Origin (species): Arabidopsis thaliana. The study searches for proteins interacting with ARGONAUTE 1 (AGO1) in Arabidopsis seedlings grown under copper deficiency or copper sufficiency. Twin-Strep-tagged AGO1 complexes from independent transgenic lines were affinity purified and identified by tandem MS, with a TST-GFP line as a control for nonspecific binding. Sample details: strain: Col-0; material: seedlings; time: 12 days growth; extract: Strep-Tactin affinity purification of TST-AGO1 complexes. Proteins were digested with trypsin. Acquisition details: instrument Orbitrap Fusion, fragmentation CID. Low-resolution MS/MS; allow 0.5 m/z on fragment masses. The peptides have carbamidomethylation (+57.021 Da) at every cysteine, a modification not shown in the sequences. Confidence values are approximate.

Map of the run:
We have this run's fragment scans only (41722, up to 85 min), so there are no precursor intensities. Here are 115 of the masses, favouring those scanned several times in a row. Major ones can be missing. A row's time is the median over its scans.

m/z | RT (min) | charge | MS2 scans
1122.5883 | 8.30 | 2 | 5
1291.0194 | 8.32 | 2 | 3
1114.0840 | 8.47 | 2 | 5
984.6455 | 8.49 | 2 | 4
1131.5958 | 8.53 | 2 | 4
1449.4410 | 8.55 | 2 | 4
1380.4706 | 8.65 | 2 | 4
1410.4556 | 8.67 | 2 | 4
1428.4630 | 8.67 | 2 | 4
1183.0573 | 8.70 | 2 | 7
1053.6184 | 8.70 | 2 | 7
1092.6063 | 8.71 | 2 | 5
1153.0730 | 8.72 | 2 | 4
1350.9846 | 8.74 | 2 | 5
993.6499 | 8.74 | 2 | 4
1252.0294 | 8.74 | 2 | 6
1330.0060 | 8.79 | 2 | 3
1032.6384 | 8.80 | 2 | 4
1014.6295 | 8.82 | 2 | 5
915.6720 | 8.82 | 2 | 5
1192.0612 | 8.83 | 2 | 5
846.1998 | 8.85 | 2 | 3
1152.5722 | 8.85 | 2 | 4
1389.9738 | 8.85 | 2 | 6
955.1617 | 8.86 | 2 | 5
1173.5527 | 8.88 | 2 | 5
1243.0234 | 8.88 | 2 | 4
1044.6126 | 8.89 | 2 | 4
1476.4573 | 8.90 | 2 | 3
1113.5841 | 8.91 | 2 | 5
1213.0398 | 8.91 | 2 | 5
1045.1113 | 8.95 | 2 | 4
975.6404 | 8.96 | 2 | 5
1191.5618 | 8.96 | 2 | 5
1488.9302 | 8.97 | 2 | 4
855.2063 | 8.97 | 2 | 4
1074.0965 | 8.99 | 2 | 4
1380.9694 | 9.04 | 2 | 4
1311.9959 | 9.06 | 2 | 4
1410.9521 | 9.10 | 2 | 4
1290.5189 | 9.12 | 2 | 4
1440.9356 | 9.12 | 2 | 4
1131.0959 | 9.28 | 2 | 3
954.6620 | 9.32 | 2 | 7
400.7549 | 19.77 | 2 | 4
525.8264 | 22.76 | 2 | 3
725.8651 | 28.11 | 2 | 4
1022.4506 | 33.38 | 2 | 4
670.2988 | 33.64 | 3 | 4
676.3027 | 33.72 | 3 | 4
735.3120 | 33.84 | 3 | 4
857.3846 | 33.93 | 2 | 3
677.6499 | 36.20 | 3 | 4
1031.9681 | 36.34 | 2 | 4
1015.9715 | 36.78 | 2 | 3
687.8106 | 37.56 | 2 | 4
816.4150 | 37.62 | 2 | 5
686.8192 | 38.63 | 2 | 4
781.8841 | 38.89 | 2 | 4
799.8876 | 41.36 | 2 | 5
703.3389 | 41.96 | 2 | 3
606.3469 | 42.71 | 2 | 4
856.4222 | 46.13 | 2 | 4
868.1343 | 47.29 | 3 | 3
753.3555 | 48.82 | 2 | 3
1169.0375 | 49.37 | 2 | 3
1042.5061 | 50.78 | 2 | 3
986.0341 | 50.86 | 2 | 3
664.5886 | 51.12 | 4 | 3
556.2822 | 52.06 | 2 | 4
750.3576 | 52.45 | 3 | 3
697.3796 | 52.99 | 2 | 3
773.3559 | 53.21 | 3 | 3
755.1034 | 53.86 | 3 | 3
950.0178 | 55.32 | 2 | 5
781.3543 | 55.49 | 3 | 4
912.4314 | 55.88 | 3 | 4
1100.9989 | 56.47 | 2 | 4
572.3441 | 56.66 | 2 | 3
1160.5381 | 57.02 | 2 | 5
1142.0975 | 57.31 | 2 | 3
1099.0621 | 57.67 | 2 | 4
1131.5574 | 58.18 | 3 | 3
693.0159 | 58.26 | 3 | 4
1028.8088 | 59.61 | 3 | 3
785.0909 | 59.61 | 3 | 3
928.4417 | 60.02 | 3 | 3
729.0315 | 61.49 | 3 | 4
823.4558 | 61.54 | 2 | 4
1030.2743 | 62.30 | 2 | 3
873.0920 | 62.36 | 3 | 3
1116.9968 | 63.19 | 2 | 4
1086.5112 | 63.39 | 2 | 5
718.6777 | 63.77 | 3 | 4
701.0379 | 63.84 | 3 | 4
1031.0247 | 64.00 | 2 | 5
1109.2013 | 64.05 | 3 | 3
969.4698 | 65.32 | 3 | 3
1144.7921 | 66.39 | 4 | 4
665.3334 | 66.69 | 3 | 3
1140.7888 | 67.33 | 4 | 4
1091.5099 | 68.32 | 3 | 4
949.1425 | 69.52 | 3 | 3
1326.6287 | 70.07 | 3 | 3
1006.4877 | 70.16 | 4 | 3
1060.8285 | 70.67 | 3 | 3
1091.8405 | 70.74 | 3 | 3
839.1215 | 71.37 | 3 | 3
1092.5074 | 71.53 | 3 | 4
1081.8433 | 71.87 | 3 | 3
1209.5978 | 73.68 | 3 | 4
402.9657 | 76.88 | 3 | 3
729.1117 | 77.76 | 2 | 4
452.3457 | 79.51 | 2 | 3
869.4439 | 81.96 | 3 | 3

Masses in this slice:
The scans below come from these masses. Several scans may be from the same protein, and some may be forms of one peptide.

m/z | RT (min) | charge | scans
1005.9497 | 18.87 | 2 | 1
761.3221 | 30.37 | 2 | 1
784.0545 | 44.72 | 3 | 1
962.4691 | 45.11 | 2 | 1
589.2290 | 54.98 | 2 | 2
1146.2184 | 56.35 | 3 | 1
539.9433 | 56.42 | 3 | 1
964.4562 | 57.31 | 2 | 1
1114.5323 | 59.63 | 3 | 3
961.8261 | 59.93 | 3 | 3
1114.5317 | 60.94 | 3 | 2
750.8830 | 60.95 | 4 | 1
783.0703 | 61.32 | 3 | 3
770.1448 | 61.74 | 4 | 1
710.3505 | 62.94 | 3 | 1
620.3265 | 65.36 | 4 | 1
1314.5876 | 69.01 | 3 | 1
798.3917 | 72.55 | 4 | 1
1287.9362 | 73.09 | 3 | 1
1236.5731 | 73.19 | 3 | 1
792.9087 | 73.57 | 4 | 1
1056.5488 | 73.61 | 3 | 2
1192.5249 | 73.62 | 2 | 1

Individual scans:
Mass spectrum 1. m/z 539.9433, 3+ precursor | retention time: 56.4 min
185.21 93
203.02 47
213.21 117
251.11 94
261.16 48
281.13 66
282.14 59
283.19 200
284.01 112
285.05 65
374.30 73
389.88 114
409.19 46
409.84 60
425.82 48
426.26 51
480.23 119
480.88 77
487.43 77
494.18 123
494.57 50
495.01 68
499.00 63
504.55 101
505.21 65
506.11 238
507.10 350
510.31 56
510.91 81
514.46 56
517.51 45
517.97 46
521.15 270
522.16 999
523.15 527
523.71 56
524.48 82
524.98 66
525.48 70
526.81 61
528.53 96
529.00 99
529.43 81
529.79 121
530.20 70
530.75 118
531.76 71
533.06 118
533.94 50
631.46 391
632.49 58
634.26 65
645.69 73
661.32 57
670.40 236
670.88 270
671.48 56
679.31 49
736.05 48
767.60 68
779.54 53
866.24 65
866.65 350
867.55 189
Peak identities:
374.30	y(4)
487.43	y(5) +I
631.46	y(7) +SG
389.88	y(8) 2+ +F
736.05	y(14) 2+
521.15	b(4)
494.18	b(8) 2+
679.31	b(12) 2+
529.00	b(9)-H2O 2+
251.11	a(2)
670.40	y(13) 2+ or b(12)-H2O 2+
632.49	y(7) 13C
Leading candidate: FMNKDFGFSGILGGK
P(correct): 99%
Other candidates: n/a

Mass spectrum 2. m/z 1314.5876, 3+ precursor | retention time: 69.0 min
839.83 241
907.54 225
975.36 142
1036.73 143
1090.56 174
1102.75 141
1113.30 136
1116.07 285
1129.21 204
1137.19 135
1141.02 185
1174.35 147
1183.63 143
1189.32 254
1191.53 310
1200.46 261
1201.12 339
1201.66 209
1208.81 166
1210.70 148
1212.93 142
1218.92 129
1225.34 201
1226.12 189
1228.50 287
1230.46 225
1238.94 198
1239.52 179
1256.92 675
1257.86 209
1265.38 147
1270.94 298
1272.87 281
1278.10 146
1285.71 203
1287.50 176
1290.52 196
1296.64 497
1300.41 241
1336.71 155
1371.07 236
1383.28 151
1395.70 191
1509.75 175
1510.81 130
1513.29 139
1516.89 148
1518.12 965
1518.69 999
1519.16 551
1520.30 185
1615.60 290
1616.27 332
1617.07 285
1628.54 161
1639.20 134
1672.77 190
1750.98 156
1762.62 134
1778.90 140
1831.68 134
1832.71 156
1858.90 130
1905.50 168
Peak identities:
975.36	y(8)
1296.64	y(23) 2+
1518.12	y(27) 2+
1616.27	y(29) 2+ +PV
1672.77	y(30) 2+ +L
907.54	b(9)
1113.30	b(21) 2+
1218.92	b(23) 2+ +DP
1383.28	b(26) 2+ +TAR
1831.68	b(34) 2+
1090.56	y(9) or y(19) 2+
Leading candidate: GAQQVNLPVPEGCTDPVAEN[Deamidated]FDPTARSDDGTCVYNF
P(correct): 35%
Other candidates: GAQQVNLPVPEGCTDPVAENFDPTARSDDGTCVYN[Deamidated]F (10%); GAQQVNLPVPEGCTDPVAENFDPTARSDDGTCVYNF via the M+1 peak (5%); another sequence or form (50%)

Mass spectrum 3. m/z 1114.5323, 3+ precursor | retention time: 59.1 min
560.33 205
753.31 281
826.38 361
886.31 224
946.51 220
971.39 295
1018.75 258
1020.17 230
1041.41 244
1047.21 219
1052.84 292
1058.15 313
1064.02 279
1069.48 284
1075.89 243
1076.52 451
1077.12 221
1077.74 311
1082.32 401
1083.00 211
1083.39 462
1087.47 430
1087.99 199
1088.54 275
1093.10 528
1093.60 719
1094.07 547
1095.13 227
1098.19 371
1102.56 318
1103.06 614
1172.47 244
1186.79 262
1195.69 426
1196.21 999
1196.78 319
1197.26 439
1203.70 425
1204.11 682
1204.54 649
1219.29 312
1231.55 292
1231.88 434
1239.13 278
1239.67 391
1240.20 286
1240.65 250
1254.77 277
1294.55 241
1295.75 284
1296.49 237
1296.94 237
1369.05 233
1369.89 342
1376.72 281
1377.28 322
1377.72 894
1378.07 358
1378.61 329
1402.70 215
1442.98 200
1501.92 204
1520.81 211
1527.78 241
Peak identities:
1402.70	y(12)
1501.92	y(13) +V
1082.32	y(20) 2+
1204.11	y(22) 2+ +PM[Oxidation]
1239.67	y(23) 2+ +A
1377.28	y(25) 2+ +FQ
1195.69	b(23) 2+
1186.79	b(23)-H2O 2+
1527.78	y(28) 2+ or b(29) 2+
Leading candidate: GMVDSVFQAPM[Oxidation]GTGTHHAVLSSYEYVSQ[Deamidated]GLR
P(correct): 20%
Other candidates: GM[Oxidation]VDSVFQAPMGTGTHHAVLSSYEYVSQ[Deamidated]GLR (10%); another sequence or form (70%)

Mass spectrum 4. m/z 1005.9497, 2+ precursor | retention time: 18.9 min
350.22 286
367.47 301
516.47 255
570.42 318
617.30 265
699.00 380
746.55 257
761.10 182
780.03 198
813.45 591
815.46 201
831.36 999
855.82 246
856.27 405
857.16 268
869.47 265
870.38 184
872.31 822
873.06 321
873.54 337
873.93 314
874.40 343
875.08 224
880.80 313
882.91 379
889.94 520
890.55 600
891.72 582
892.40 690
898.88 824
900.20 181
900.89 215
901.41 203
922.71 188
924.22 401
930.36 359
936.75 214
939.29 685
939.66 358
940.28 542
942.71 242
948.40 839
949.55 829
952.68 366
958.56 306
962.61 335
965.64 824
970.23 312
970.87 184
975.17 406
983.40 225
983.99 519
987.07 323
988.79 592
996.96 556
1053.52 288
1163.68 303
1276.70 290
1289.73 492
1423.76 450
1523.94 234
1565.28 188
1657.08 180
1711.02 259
Peak identities:
965.64	y(9)
1423.76	y(13)
855.82	y(16) 2+ +GND
898.88	y(17) 2+ +S
831.36	b(8)
1289.73	b(13)
761.10	y(14)-H2O 2+
570.42	b(6)-H2O
813.45	b(8)-H2O
942.71	b(9)-NH3
996.96	precursor-H2O 2+
Leading candidate: TLSGNDKDQSGGEEETTSR
P(correct): 90%
Other candidates: n/a

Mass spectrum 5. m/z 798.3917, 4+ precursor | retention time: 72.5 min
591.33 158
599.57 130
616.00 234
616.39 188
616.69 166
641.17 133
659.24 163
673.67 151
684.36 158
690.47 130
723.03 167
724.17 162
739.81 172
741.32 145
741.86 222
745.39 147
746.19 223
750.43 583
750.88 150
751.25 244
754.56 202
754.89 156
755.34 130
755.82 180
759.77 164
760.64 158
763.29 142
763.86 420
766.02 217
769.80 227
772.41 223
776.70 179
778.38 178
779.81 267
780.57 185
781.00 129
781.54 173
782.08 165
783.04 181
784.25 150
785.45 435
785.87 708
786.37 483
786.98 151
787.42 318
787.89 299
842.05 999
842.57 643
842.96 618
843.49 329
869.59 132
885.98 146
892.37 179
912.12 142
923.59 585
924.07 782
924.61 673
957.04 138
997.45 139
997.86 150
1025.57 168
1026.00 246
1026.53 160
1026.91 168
Peak identities:
785.87	y(14) 2+
842.05	y(15) 2+ +I
923.59	y(16) 2+ +Y
1025.57	y(18) 2+ +GF
Leading candidate: QYNLDNMM[Oxidation]DGFYIAPAFMDKLVVHITK
P(correct): 25%
Other candidates: QYNLDNM[Oxidation]MDGFYIAPAFMDKLVVHITK (20%); another sequence or form (55%)

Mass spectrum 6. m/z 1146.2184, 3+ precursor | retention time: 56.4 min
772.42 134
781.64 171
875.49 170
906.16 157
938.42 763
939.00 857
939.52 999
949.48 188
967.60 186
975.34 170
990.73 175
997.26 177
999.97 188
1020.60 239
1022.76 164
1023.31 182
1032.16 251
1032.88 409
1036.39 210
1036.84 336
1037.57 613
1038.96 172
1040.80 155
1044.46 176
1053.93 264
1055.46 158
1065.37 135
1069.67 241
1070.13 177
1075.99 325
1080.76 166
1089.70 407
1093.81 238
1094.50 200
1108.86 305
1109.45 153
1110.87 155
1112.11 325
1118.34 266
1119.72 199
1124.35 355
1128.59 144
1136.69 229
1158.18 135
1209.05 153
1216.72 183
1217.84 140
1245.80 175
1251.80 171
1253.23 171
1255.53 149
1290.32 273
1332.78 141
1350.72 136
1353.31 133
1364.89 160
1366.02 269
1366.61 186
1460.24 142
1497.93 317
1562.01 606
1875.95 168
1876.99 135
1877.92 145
Peak identities:
949.48	y(8)
1020.60	y(9) +A
1216.72	y(11) +PV
1875.95	y(17)
938.42	y(17) 2+
1036.84	y(19) 2+ +PV
1251.80	b(12)
1364.89	b(13) +L
1110.87	b(21) 2+
1209.05	b(23) 2+ +PV
1366.02	b(26) 2+ +AEN
1217.84	y(11) 13C
1876.99	y(17) 13C
Leading candidate: GTFYGKGAQQVNLPVPEGCTDPVAENFDPTAR via the M+1 peak
P(correct): 50%
Other candidates: another sequence or form (50%)

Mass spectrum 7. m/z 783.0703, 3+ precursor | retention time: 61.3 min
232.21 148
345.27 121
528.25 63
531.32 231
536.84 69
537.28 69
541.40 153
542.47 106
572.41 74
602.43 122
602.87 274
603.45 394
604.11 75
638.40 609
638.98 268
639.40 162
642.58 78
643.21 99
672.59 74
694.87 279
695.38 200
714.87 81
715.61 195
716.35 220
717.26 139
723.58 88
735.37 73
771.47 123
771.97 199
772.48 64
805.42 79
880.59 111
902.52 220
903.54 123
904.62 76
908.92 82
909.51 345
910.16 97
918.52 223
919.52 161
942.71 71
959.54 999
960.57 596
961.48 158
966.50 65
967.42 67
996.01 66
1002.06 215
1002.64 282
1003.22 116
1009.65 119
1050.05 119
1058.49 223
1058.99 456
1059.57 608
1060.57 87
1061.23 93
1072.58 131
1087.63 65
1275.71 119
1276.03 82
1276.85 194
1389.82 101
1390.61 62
Peak identities:
232.21	y(2) +GR
345.27	y(3) +I
531.32	y(5) +DA
602.43	y(6) +A
716.35	y(7) +N
902.52	y(9) +DA
959.54	y(10) +G
1072.58	y(11) +L
536.84	y(11) 2+
572.41	y(12) 2+ +A
715.61	y(15) 2+ +SQA
541.40	b(5)
642.58	b(6) +T
805.42	b(7) +Y
918.52	b(8) +L
602.87	b(11) 2+ +SQA
1275.71	b(12) +A
638.40	b(12) 2+
694.87	b(13) 2+ +L
723.58	b(14) 2+ +G
908.92	b(18) 2+
966.50	b(19) 2+ +D
1002.06	b(20) 2+ +A
1058.99	b(21) 2+ +I
771.97	y(16) 2+ or b(15)-H2O 2+
903.54	y(9) 13C
919.52	b(8) 13C
960.57	y(10) 13C
Leading candidate: VQLAETYLSQAALGDANADAIGR
P(correct): 99%
Other candidates: n/a

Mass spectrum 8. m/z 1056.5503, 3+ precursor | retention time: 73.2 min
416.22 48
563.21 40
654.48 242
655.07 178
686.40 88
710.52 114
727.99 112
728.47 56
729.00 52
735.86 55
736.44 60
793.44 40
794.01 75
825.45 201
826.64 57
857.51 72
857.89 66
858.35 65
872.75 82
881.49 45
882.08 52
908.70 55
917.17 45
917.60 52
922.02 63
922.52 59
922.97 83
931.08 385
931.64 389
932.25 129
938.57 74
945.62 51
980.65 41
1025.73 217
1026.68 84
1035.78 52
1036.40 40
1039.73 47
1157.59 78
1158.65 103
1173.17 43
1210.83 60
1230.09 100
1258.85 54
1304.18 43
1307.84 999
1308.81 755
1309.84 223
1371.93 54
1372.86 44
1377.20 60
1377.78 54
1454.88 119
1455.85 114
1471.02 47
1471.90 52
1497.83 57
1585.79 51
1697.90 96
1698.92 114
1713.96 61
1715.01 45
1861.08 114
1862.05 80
Peak identities:
710.52	y(6)
825.45	y(7) +D
938.57	y(8) +I
1025.73	y(9) +S
1210.83	y(11) +GQ
1307.84	y(12) +P
654.48	y(12) 2+
1454.88	y(13) +F
727.99	y(13) 2+
1697.90	y(15) +DQ
945.62	b(8)
1157.59	b(10) +IV
1258.85	b(11) +T
1371.93	b(12) +L
686.40	b(12) 2+
1471.02	b(13) +V
793.44	b(14) 2+ +D
1713.96	b(15) +Q
857.51	b(15) 2+
1861.08	b(16) +F
931.08	b(16) 2+
1230.09	b(22) 2+
917.60	a(8)
826.64	y(7) 13C
1026.68	y(9) 13C
1308.81	y(12) 13C
1372.86	b(12) 13C
1455.85	y(13) 13C
1471.90	b(13) 13C
1698.92	y(15) 13C
1715.01	b(15) 13C
1862.05	b(16) 13C
Leading candidate: TDKIKDEDIVTLVDQFPGQSIDFFGALR
P(correct): 99%
Other candidates: n/a

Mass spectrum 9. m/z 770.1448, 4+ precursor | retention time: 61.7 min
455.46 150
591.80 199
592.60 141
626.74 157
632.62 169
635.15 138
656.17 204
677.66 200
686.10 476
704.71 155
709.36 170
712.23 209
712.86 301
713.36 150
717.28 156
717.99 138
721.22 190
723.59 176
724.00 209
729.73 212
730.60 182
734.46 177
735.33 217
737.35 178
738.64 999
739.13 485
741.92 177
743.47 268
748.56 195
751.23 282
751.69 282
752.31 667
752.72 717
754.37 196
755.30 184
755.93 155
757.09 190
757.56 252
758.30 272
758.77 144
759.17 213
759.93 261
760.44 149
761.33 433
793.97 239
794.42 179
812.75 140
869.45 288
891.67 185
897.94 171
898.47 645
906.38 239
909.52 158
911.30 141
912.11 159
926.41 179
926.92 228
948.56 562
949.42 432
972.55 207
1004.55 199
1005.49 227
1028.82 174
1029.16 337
Peak identities:
812.75	y(14) 2+
869.45	y(15) 2+ +N
897.94	y(16) 2+ +G
948.56	y(17) 2+ +T
1028.82	y(18) 2+ +C
686.10	y(18) 3+
909.52	b(8)
455.46	b(8) 2+
1004.55	b(9)-H2O
Leading candidate: EENARVPIICTGNDFSTLYAPLIRDGR
P(correct): 90%
Other candidates: n/a

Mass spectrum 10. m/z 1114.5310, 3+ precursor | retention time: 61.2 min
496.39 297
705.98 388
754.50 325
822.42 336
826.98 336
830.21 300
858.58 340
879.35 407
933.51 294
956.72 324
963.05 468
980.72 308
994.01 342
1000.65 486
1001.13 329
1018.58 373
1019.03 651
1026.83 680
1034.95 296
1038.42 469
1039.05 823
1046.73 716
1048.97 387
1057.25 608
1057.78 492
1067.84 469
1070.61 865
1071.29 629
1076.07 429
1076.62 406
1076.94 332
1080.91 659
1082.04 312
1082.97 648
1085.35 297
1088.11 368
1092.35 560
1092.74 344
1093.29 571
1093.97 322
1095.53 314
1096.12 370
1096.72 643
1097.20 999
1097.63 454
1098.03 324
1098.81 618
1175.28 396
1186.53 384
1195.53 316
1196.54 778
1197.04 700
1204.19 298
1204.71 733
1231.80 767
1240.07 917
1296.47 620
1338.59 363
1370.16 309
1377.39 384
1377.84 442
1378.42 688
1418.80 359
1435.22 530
Peak identities: nothing assigned
Leading candidate: unassigned

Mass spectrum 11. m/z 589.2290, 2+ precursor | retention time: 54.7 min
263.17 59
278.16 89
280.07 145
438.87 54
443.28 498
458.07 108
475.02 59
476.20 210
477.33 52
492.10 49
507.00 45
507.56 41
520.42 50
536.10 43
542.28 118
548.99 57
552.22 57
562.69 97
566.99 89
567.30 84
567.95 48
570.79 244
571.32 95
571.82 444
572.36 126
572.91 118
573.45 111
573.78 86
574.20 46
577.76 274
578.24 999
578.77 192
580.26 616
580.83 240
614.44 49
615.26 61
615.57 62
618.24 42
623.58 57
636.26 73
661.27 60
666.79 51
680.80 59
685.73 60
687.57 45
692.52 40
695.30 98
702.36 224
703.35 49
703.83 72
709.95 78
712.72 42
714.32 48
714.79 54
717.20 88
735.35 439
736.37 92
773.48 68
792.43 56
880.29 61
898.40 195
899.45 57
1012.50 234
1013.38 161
Peak identities:
280.07	y(2) +NF
443.28	y(3) +Y
542.28	y(4) +V
702.36	y(5) +C
476.20	b(5)
636.26	b(6) +C
735.35	b(7) +V
898.40	b(8) +Y
1012.50	b(9) +N
263.17	y(2)-NH3
618.24	b(6)-H2O
880.29	b(8)-H2O
580.26	precursor-H2O 2+
477.33	b(5) 13C
703.35	y(5) 13C
736.37	b(7) 13C
899.45	b(8) 13C
1013.38	b(9) 13C
Leading candidate: SDDGTCVYNF
P(correct): 99%
Other candidates: n/a

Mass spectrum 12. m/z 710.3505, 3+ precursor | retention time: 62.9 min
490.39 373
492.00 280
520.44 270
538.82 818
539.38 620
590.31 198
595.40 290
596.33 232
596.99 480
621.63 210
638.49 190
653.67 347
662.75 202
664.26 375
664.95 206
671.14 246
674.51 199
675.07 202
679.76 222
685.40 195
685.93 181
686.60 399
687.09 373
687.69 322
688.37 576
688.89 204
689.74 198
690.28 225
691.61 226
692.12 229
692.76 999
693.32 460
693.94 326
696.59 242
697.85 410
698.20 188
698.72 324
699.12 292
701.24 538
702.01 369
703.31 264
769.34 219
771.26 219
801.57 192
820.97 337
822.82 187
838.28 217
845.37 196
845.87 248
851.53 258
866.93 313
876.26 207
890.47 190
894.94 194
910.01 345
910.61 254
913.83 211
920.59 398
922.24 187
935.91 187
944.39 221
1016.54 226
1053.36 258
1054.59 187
Peak identities:
688.37	y(6)
851.53	y(7) +Y
538.82	y(9) 2+ +PQ
685.93	y(11) 2+ +FF
1053.36	b(8)
490.39	y(4) or y(8) 2+
Leading candidate: MKPELCFFPQYVVPSMR
P(correct): 90%
Other candidates: n/a

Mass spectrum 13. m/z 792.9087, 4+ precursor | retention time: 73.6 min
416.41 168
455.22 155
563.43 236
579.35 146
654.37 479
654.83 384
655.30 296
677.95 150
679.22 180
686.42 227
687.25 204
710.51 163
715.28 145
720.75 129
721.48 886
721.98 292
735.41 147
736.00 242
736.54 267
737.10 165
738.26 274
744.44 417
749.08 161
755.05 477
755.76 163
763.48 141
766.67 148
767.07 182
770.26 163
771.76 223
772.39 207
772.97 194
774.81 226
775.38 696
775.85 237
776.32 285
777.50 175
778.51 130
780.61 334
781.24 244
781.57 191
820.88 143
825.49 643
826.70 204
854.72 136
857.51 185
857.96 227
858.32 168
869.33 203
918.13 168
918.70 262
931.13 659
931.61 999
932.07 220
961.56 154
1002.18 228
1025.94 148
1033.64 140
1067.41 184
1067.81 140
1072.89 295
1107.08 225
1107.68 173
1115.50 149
Peak identities:
563.43	y(5)
710.51	y(6) +F
825.49	y(7) +D
654.83	y(12) 2+
579.35	b(10) 2+
686.42	b(12) 2+ +TL
736.00	b(13) 2+ +V
857.51	b(15) 2+ +DQ
931.13	b(16) 2+ +F
1072.89	b(19) 2+ +PGQ[Deamidated]
744.44	b(20) 3+ +S
Leading candidate: TDKIKDEDIVTLVDQFPGQ[Deamidated]SIDFFGALR
P(correct): 40%
Other candidates: TDKIKDEDIVTLVDQ[Deamidated]FPGQSIDFFGALR (35%); TDKIKDEDIVTLVDQFPGQSIDFFGALR via the M+1 peak (10%); another sequence or form (15%)

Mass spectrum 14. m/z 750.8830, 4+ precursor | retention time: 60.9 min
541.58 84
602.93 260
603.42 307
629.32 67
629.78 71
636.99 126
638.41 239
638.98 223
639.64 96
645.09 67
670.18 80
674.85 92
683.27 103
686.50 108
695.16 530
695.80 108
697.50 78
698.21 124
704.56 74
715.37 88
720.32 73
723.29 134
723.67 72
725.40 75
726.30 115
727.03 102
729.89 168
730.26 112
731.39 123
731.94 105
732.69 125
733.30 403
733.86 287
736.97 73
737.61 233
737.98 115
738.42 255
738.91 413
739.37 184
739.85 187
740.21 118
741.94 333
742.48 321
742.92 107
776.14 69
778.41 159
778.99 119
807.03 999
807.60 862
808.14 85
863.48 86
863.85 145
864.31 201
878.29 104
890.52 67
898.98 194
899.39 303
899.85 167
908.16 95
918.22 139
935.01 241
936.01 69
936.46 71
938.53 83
Compared with scan 7, the neutral mass is about 653.31 Da heavier. The peaks in common include that scan's b(14) 2+. Shifted by that mass, divided by the ion's charge: that scan's y(11) 2+ to 863.48 (y(17) 2+ here), y(12) 2+ to 899.39 (y(18) 2+ here).
Peak identities:
778.41	y(15) 2+
807.03	y(16) 2+ +G
863.48	y(17) 2+ +L
899.39	y(18) 2+ +A
723.67	b(14) 2+
695.16	y(21) 3+ or b(13) 2+
Leading candidate: VQLAETYLSQAALGDANADAIGRGTFYGK
P(correct): 90%
Other candidates: n/a

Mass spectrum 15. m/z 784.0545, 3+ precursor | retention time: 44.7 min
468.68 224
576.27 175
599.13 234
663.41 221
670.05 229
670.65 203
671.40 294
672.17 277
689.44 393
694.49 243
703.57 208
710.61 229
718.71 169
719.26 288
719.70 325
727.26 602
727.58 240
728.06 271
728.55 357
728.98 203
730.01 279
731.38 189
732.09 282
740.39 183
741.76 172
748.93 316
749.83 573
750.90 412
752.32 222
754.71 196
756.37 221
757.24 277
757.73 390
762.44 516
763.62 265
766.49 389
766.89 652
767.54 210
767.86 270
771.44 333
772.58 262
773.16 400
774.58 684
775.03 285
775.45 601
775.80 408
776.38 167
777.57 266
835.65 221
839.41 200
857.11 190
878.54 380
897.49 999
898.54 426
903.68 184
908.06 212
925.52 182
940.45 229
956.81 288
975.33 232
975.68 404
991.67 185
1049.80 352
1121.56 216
Peak identities:
671.40	y(5)
897.49	y(7) +PE
749.83	y(12) 2+
756.37	b(7)
1049.80	b(10) +PPV
599.13	b(11) 2+ +F
663.41	b(12) 2+ +E
727.26	b(13) 2+ +Q
956.81	b(17) 2+
898.54	y(7) 13C
Leading candidate: LVNSREGPPVFEQPEMTYEK
P(correct): 90%
Other candidates: n/a

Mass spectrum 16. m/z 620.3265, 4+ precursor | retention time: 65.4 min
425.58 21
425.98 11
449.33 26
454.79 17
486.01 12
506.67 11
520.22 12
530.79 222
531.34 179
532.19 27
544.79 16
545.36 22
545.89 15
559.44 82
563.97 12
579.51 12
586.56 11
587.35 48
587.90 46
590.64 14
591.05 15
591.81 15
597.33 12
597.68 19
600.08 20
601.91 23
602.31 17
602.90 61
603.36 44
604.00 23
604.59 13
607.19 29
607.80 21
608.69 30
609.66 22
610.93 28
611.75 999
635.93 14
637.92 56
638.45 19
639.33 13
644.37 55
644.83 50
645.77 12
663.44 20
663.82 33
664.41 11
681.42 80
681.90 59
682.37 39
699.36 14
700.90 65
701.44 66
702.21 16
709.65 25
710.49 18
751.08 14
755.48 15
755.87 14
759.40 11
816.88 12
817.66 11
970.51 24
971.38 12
Peak identities:
530.79	y(9) 2+
637.92	y(11) 2+ +TL
681.42	y(12) 2+ +S
970.51	b(9)
559.44	b(10) 2+ +F
602.90	b(11) 2+ +S
971.38	b(9) 13C
Leading candidate: VPIICTGNDFSTLYAPLIRDGR
P(correct): 90%
Other candidates: n/a

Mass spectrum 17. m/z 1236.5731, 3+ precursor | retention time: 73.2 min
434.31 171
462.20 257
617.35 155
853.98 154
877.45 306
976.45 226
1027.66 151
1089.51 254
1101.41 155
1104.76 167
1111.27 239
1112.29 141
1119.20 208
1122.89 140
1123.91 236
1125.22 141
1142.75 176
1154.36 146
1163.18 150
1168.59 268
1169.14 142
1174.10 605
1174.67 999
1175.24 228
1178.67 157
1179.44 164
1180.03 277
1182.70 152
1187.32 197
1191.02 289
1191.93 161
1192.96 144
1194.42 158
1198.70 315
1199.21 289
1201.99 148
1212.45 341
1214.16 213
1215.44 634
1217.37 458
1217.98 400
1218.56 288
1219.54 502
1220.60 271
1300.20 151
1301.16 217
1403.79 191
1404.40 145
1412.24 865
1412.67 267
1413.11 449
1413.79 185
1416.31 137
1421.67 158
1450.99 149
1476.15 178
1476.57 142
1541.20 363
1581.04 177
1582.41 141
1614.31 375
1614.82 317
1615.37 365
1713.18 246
Peak identities:
617.35	y(5)
877.45	y(7) +ME
976.45	y(8) +V
1089.51	y(9) +L
1101.41	y(18) 2+
1412.24	y(23) 2+
1476.15	y(24) 2+ +Q
1027.66	y(25) 3+ +E
1614.31	y(26) 2+ +F
462.20	b(5)-H2O
1174.10	y(19)-H2O 2+ or y(29) 3+
Leading candidate: EGPPVFEQPEMTYEKLM[Oxidation]EYGN[Deamidated]MLVMEQENVK via the M+1 peak
P(correct): 55%
Other candidates: EGPPVFEQPEM[Oxidation]TYEKLMEYGNMLVMEQENVK via the M+2 peak (15%); EGPPVFEQPEMTYEKLM[Oxidation]EYGNMLVMEQENVK via the M+2 peak (10%); EGPPVFEQPEMTYEKLMEYGNM[Oxidation]LVMEQENVK via the M+2 peak (10%); another sequence or form (10%)

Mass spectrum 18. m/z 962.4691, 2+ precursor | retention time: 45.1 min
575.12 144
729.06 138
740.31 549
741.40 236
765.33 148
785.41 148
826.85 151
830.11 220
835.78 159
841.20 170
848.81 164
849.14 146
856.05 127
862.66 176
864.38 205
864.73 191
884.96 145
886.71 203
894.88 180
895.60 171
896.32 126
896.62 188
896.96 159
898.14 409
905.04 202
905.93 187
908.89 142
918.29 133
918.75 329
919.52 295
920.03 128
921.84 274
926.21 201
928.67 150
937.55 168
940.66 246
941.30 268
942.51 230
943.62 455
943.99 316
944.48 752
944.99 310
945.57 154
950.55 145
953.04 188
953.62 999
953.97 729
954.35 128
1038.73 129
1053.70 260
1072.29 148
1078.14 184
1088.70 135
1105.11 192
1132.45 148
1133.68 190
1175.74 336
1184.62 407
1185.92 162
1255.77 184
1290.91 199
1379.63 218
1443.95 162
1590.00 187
Peak identities:
740.31	y(5)
898.14	y(15) 2+
1184.62	b(11)
1379.63	y(11)-NH3
895.60	b(9)-H2O
953.62	precursor-H2O 2+
741.40	y(5) 13C
Leading candidate: ELATLNGTIRDEEFCR
P(correct): 90%
Other candidates: n/a

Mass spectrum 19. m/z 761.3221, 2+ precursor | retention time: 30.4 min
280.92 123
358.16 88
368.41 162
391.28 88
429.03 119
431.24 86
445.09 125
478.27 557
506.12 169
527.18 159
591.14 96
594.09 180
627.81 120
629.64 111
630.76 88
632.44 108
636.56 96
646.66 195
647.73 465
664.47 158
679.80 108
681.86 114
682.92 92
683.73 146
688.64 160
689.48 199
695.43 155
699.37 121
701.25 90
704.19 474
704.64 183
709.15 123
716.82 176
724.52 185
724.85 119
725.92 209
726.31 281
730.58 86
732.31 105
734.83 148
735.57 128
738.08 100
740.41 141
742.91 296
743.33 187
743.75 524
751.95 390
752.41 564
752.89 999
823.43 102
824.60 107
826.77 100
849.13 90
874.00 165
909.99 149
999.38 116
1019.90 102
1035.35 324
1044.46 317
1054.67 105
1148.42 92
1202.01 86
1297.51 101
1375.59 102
Peak identities:
478.27	y(4)
823.43	y(7) +DDD
1035.35	y(9) +PD
704.19	y(12) 2+ +KDE
358.16	b(3) +NKD
699.37	b(6) +EPD
1044.46	b(9) +DDD
1375.59	b(12) +PFS
752.41	precursor-H2O 2+
Leading candidate: NKDEPDDDDPFSK
P(correct): 99%
Other candidates: n/a

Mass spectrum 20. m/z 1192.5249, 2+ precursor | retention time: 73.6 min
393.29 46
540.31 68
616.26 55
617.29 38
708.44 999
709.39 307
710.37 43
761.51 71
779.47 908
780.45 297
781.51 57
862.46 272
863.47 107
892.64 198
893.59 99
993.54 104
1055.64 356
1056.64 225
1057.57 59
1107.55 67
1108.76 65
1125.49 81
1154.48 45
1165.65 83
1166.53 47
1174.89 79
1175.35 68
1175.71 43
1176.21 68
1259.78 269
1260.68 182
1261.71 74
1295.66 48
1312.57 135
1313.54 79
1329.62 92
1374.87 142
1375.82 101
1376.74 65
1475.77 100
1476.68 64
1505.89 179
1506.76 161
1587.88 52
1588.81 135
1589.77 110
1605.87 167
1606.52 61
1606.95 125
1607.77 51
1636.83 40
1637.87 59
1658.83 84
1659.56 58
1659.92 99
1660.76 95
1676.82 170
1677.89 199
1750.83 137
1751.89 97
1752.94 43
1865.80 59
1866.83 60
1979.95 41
Peak identities:
393.29	y(3) +MDK
540.31	y(4) +F
708.44	y(6) +PA
779.47	y(7) +A
892.64	y(8) +I
1055.64	y(9) +Y
1259.78	y(11) +GF
1374.87	y(12) +D
1505.89	y(13) +M
1636.83	y(14) +M
1750.83	y(15) +N
1865.80	y(16) +D
1125.49	b(9)
1329.62	b(11) +GF
1605.87	b(13) +YI
1676.82	b(14) +A
761.51	y(7)-H2O
616.26	b(5)-H2O
862.46	b(7)-NH3
993.54	b(8)-NH3
1107.55	b(9)-H2O
1165.65	b(10)-NH3
1312.57	b(11)-NH3
1475.77	b(12)-NH3
1587.88	b(13)-H2O
1588.81	b(13)-NH3
1658.83	b(14)-H2O
709.39	y(6) 13C
780.45	y(7) 13C
863.47	b(7)-NH3 13C
893.59	y(8) 13C
1056.64	y(9) 13C
1166.53	b(10)-NH3 13C
1260.68	y(11) 13C
1313.54	b(11)-NH3 13C
1375.82	y(12) 13C
1476.68	b(12)-NH3 13C
1506.76	y(13) 13C
1589.77	b(13)-NH3 13C
1677.89	b(14) 13C
1751.89	y(15) 13C
1866.83	y(16) 13C
Leading candidate: QYNLDNMMDGFYIAPAFMDK
P(correct): 99%
Other candidates: n/a

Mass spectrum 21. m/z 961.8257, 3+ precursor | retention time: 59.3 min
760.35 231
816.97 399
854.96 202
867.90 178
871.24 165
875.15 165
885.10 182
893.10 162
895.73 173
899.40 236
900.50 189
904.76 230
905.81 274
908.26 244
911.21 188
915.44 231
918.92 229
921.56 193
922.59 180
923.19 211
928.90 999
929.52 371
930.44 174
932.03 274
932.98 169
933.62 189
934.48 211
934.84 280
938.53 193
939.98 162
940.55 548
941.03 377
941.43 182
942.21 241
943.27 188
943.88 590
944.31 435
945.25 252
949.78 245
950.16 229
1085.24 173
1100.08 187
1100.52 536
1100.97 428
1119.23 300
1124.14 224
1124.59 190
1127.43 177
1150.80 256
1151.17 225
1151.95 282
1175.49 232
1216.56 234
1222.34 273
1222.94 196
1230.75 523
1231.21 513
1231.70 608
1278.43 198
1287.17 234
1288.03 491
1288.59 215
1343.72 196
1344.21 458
Peak identities:
1100.08	y(19) 2+
1150.80	y(20) 2+ +T
1287.17	y(22) 2+ +IC
1343.72	y(23) 2+ +I
928.90	y(24) 3+ +P
932.03	b(17) 2+
1124.14	b(20) 2+ +IRD
Leading candidate: VPIICTGNDFSTLYAPLIRDGRM[Oxidation]EK via the M+1 peak
P(correct): 25%
Other candidates: VPIICTGN[Deamidated]DFSTLYAPLIRDGRM[Oxidation]EK (10%); another sequence or form (65%)

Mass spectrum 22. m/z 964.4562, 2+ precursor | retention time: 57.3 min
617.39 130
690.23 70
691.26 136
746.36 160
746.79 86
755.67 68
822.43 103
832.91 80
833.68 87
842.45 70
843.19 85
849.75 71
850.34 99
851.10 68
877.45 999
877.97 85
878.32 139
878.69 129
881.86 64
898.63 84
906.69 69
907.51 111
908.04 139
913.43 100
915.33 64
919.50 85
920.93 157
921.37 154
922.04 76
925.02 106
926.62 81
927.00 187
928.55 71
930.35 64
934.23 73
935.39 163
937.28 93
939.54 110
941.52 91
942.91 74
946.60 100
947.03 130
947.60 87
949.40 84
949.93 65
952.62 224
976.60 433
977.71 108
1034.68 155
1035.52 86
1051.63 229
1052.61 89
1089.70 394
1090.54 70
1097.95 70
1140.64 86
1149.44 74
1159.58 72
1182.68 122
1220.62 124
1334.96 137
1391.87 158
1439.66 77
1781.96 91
Peak identities:
617.39	y(5)
746.36	y(6) +E
877.45	y(7) +M
976.60	y(8) +V
1089.70	y(9) +L
1220.62	y(10) +M
1334.96	y(11) +N
1391.87	y(12) +G
842.45	y(14) 2+ +EY
908.04	y(15) 2+ +M
952.62	b(8)
1051.63	b(9) +V
1182.68	b(10) +M
1439.66	b(12) +EQ
1781.96	b(15) +ENV
690.23	b(6)-H2O
691.26	b(6)-NH3
822.43	b(7)-NH3
935.39	b(8)-NH3
1034.68	b(9)-NH3
977.71	y(8) 13C
1035.52	b(9)-NH3 13C
1052.61	b(9) 13C
1090.54	y(9) 13C
Leading candidate: LMEYGNMLVMEQENVK
P(correct): 99%
Other candidates: n/a

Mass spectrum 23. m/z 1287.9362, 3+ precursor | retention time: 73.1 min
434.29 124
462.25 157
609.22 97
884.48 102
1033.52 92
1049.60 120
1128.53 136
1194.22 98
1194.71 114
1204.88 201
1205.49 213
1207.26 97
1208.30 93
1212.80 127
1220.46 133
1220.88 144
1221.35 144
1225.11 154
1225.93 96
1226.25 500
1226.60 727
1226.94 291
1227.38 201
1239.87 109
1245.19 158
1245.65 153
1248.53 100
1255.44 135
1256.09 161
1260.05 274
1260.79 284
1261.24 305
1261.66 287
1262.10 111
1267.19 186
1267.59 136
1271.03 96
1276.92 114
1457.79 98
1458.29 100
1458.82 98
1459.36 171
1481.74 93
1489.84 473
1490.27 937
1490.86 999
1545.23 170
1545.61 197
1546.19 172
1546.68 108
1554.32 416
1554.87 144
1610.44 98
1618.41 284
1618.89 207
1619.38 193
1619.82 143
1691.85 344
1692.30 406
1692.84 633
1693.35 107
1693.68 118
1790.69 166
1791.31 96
Peak identities:
1049.60	y(8)
1261.66	y(10) +LV
1260.79	y(20) 2+
1489.84	y(24) 2+
1618.41	y(26) 2+ +EQ
1691.85	y(27) 2+ +F
1128.53	y(27) 3+
1226.25	y(30) 3+ +PPV
1245.19	y(31) 3+ +G
462.25	b(5)-H2O
609.22	b(6)-H2O
884.48	b(8) or y(7)-H2O
Leading candidate: EGPPVFEQPEMTYEKLMEYGNMLVM[Oxidation]EQENVKR
P(correct): 25%
Other candidates: EGPPVFEQPEMTYEKLMEYGNM[Oxidation]LVMEQENVKR (15%); EGPPVFEQPEMTYEKLM[Oxidation]EYGNMLVMEQENVKR (15%); EGPPVFEQPEM[Oxidation]TYEKLMEYGNMLVMEQENVKR (5%); another sequence or form (40%)

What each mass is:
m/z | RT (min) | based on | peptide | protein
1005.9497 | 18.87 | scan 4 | TLSGNDKDQSGGEEETTSR | SF1
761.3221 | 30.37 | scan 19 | NKDEPDDDDPFSK | WRKY20
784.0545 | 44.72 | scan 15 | LVNSREGPPVFEQPEMTYEK | RCA
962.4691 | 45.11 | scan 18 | ELATLNGTIRDEEFCR | SF1
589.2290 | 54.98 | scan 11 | SDDGTCVYNF | RCA
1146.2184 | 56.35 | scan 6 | GTFYGKGAQQVNLPVPEGCTDPVAENFDPTAR via the M+1 peak (uncertain) | RCA, if the peptide is right
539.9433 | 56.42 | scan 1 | FMNKDFGFSGILGGK | PAE7
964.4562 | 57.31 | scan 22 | LMEYGNMLVMEQENVK | RCA
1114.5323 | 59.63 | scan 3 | GMVDSVFQAPM[Oxidation]GTGTHHAVLSSYEYVSQ[Deamidated]GLR (only a guess) | RCA, if the peptide is right
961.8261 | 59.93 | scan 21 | VPIICTGNDFSTLYAPLIRDGRM[Oxidation]EK via the M+1 peak (only a guess) | RCA, if the peptide is right
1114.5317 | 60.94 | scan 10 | unlabelled | -
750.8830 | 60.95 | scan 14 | VQLAETYLSQAALGDANADAIGRGTFYGK | RCA
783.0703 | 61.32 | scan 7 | VQLAETYLSQAALGDANADAIGR | RCA
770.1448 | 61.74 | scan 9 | EENARVPIICTGNDFSTLYAPLIRDGR | RCA
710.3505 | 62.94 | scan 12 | MKPELCFFPQYVVPSMR | PAE7
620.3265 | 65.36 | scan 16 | VPIICTGNDFSTLYAPLIRDGR | RCA
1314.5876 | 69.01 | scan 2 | GAQQVNLPVPEGCTDPVAEN[Deamidated]FDPTARSDDGTCVYNF (only a guess) | RCA, if the peptide is right
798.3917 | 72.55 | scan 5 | QYNLDNMM[Oxidation]DGFYIAPAFMDKLVVHITK (only a guess) | RCA, if the peptide is right
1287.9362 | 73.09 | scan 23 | EGPPVFEQPEMTYEKLMEYGNMLVM[Oxidation]EQENVKR (only a guess) | RCA, if the peptide is right
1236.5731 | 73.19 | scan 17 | EGPPVFEQPEMTYEKLM[Oxidation]EYGN[Deamidated]MLVMEQENVK via the M+1 peak (modification uncertain) | RCA
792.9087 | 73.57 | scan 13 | TDKIKDEDIVTLVDQFPGQ[Deamidated]SIDFFGALR (modification uncertain) | RCA
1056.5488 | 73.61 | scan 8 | TDKIKDEDIVTLVDQFPGQSIDFFGALR | RCA
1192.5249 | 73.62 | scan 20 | QYNLDNMMDGFYIAPAFMDK | RCA

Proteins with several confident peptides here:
- Scans 1 and 12: 2 peptides of Pectin acetylesterase 7 (PAE7, Q940J8). These scans cover residues 89-103 and 240-256 of its 391 residues.
- Scans 4 and 18: 2 peptides of Splicing factor-like protein 1 (SF1, Q9LU44). These scans cover residues 75-93 and 349-364 of its 804 residues.
- Scans 7, 8, 9, 11, 13, 14, 15, 16, 17, 20 and 22: 10 peptides of Ribulose bisphosphate carboxylase/oxygenase activase, chloroplastic (RCA, P10896). These scans cover residues 121-140, 273-299, 322-349, 373-408, 410-438 and 465-474 of its 474 residues. Scans 2, 3, 5, 6, 21 and 23 may belong here too.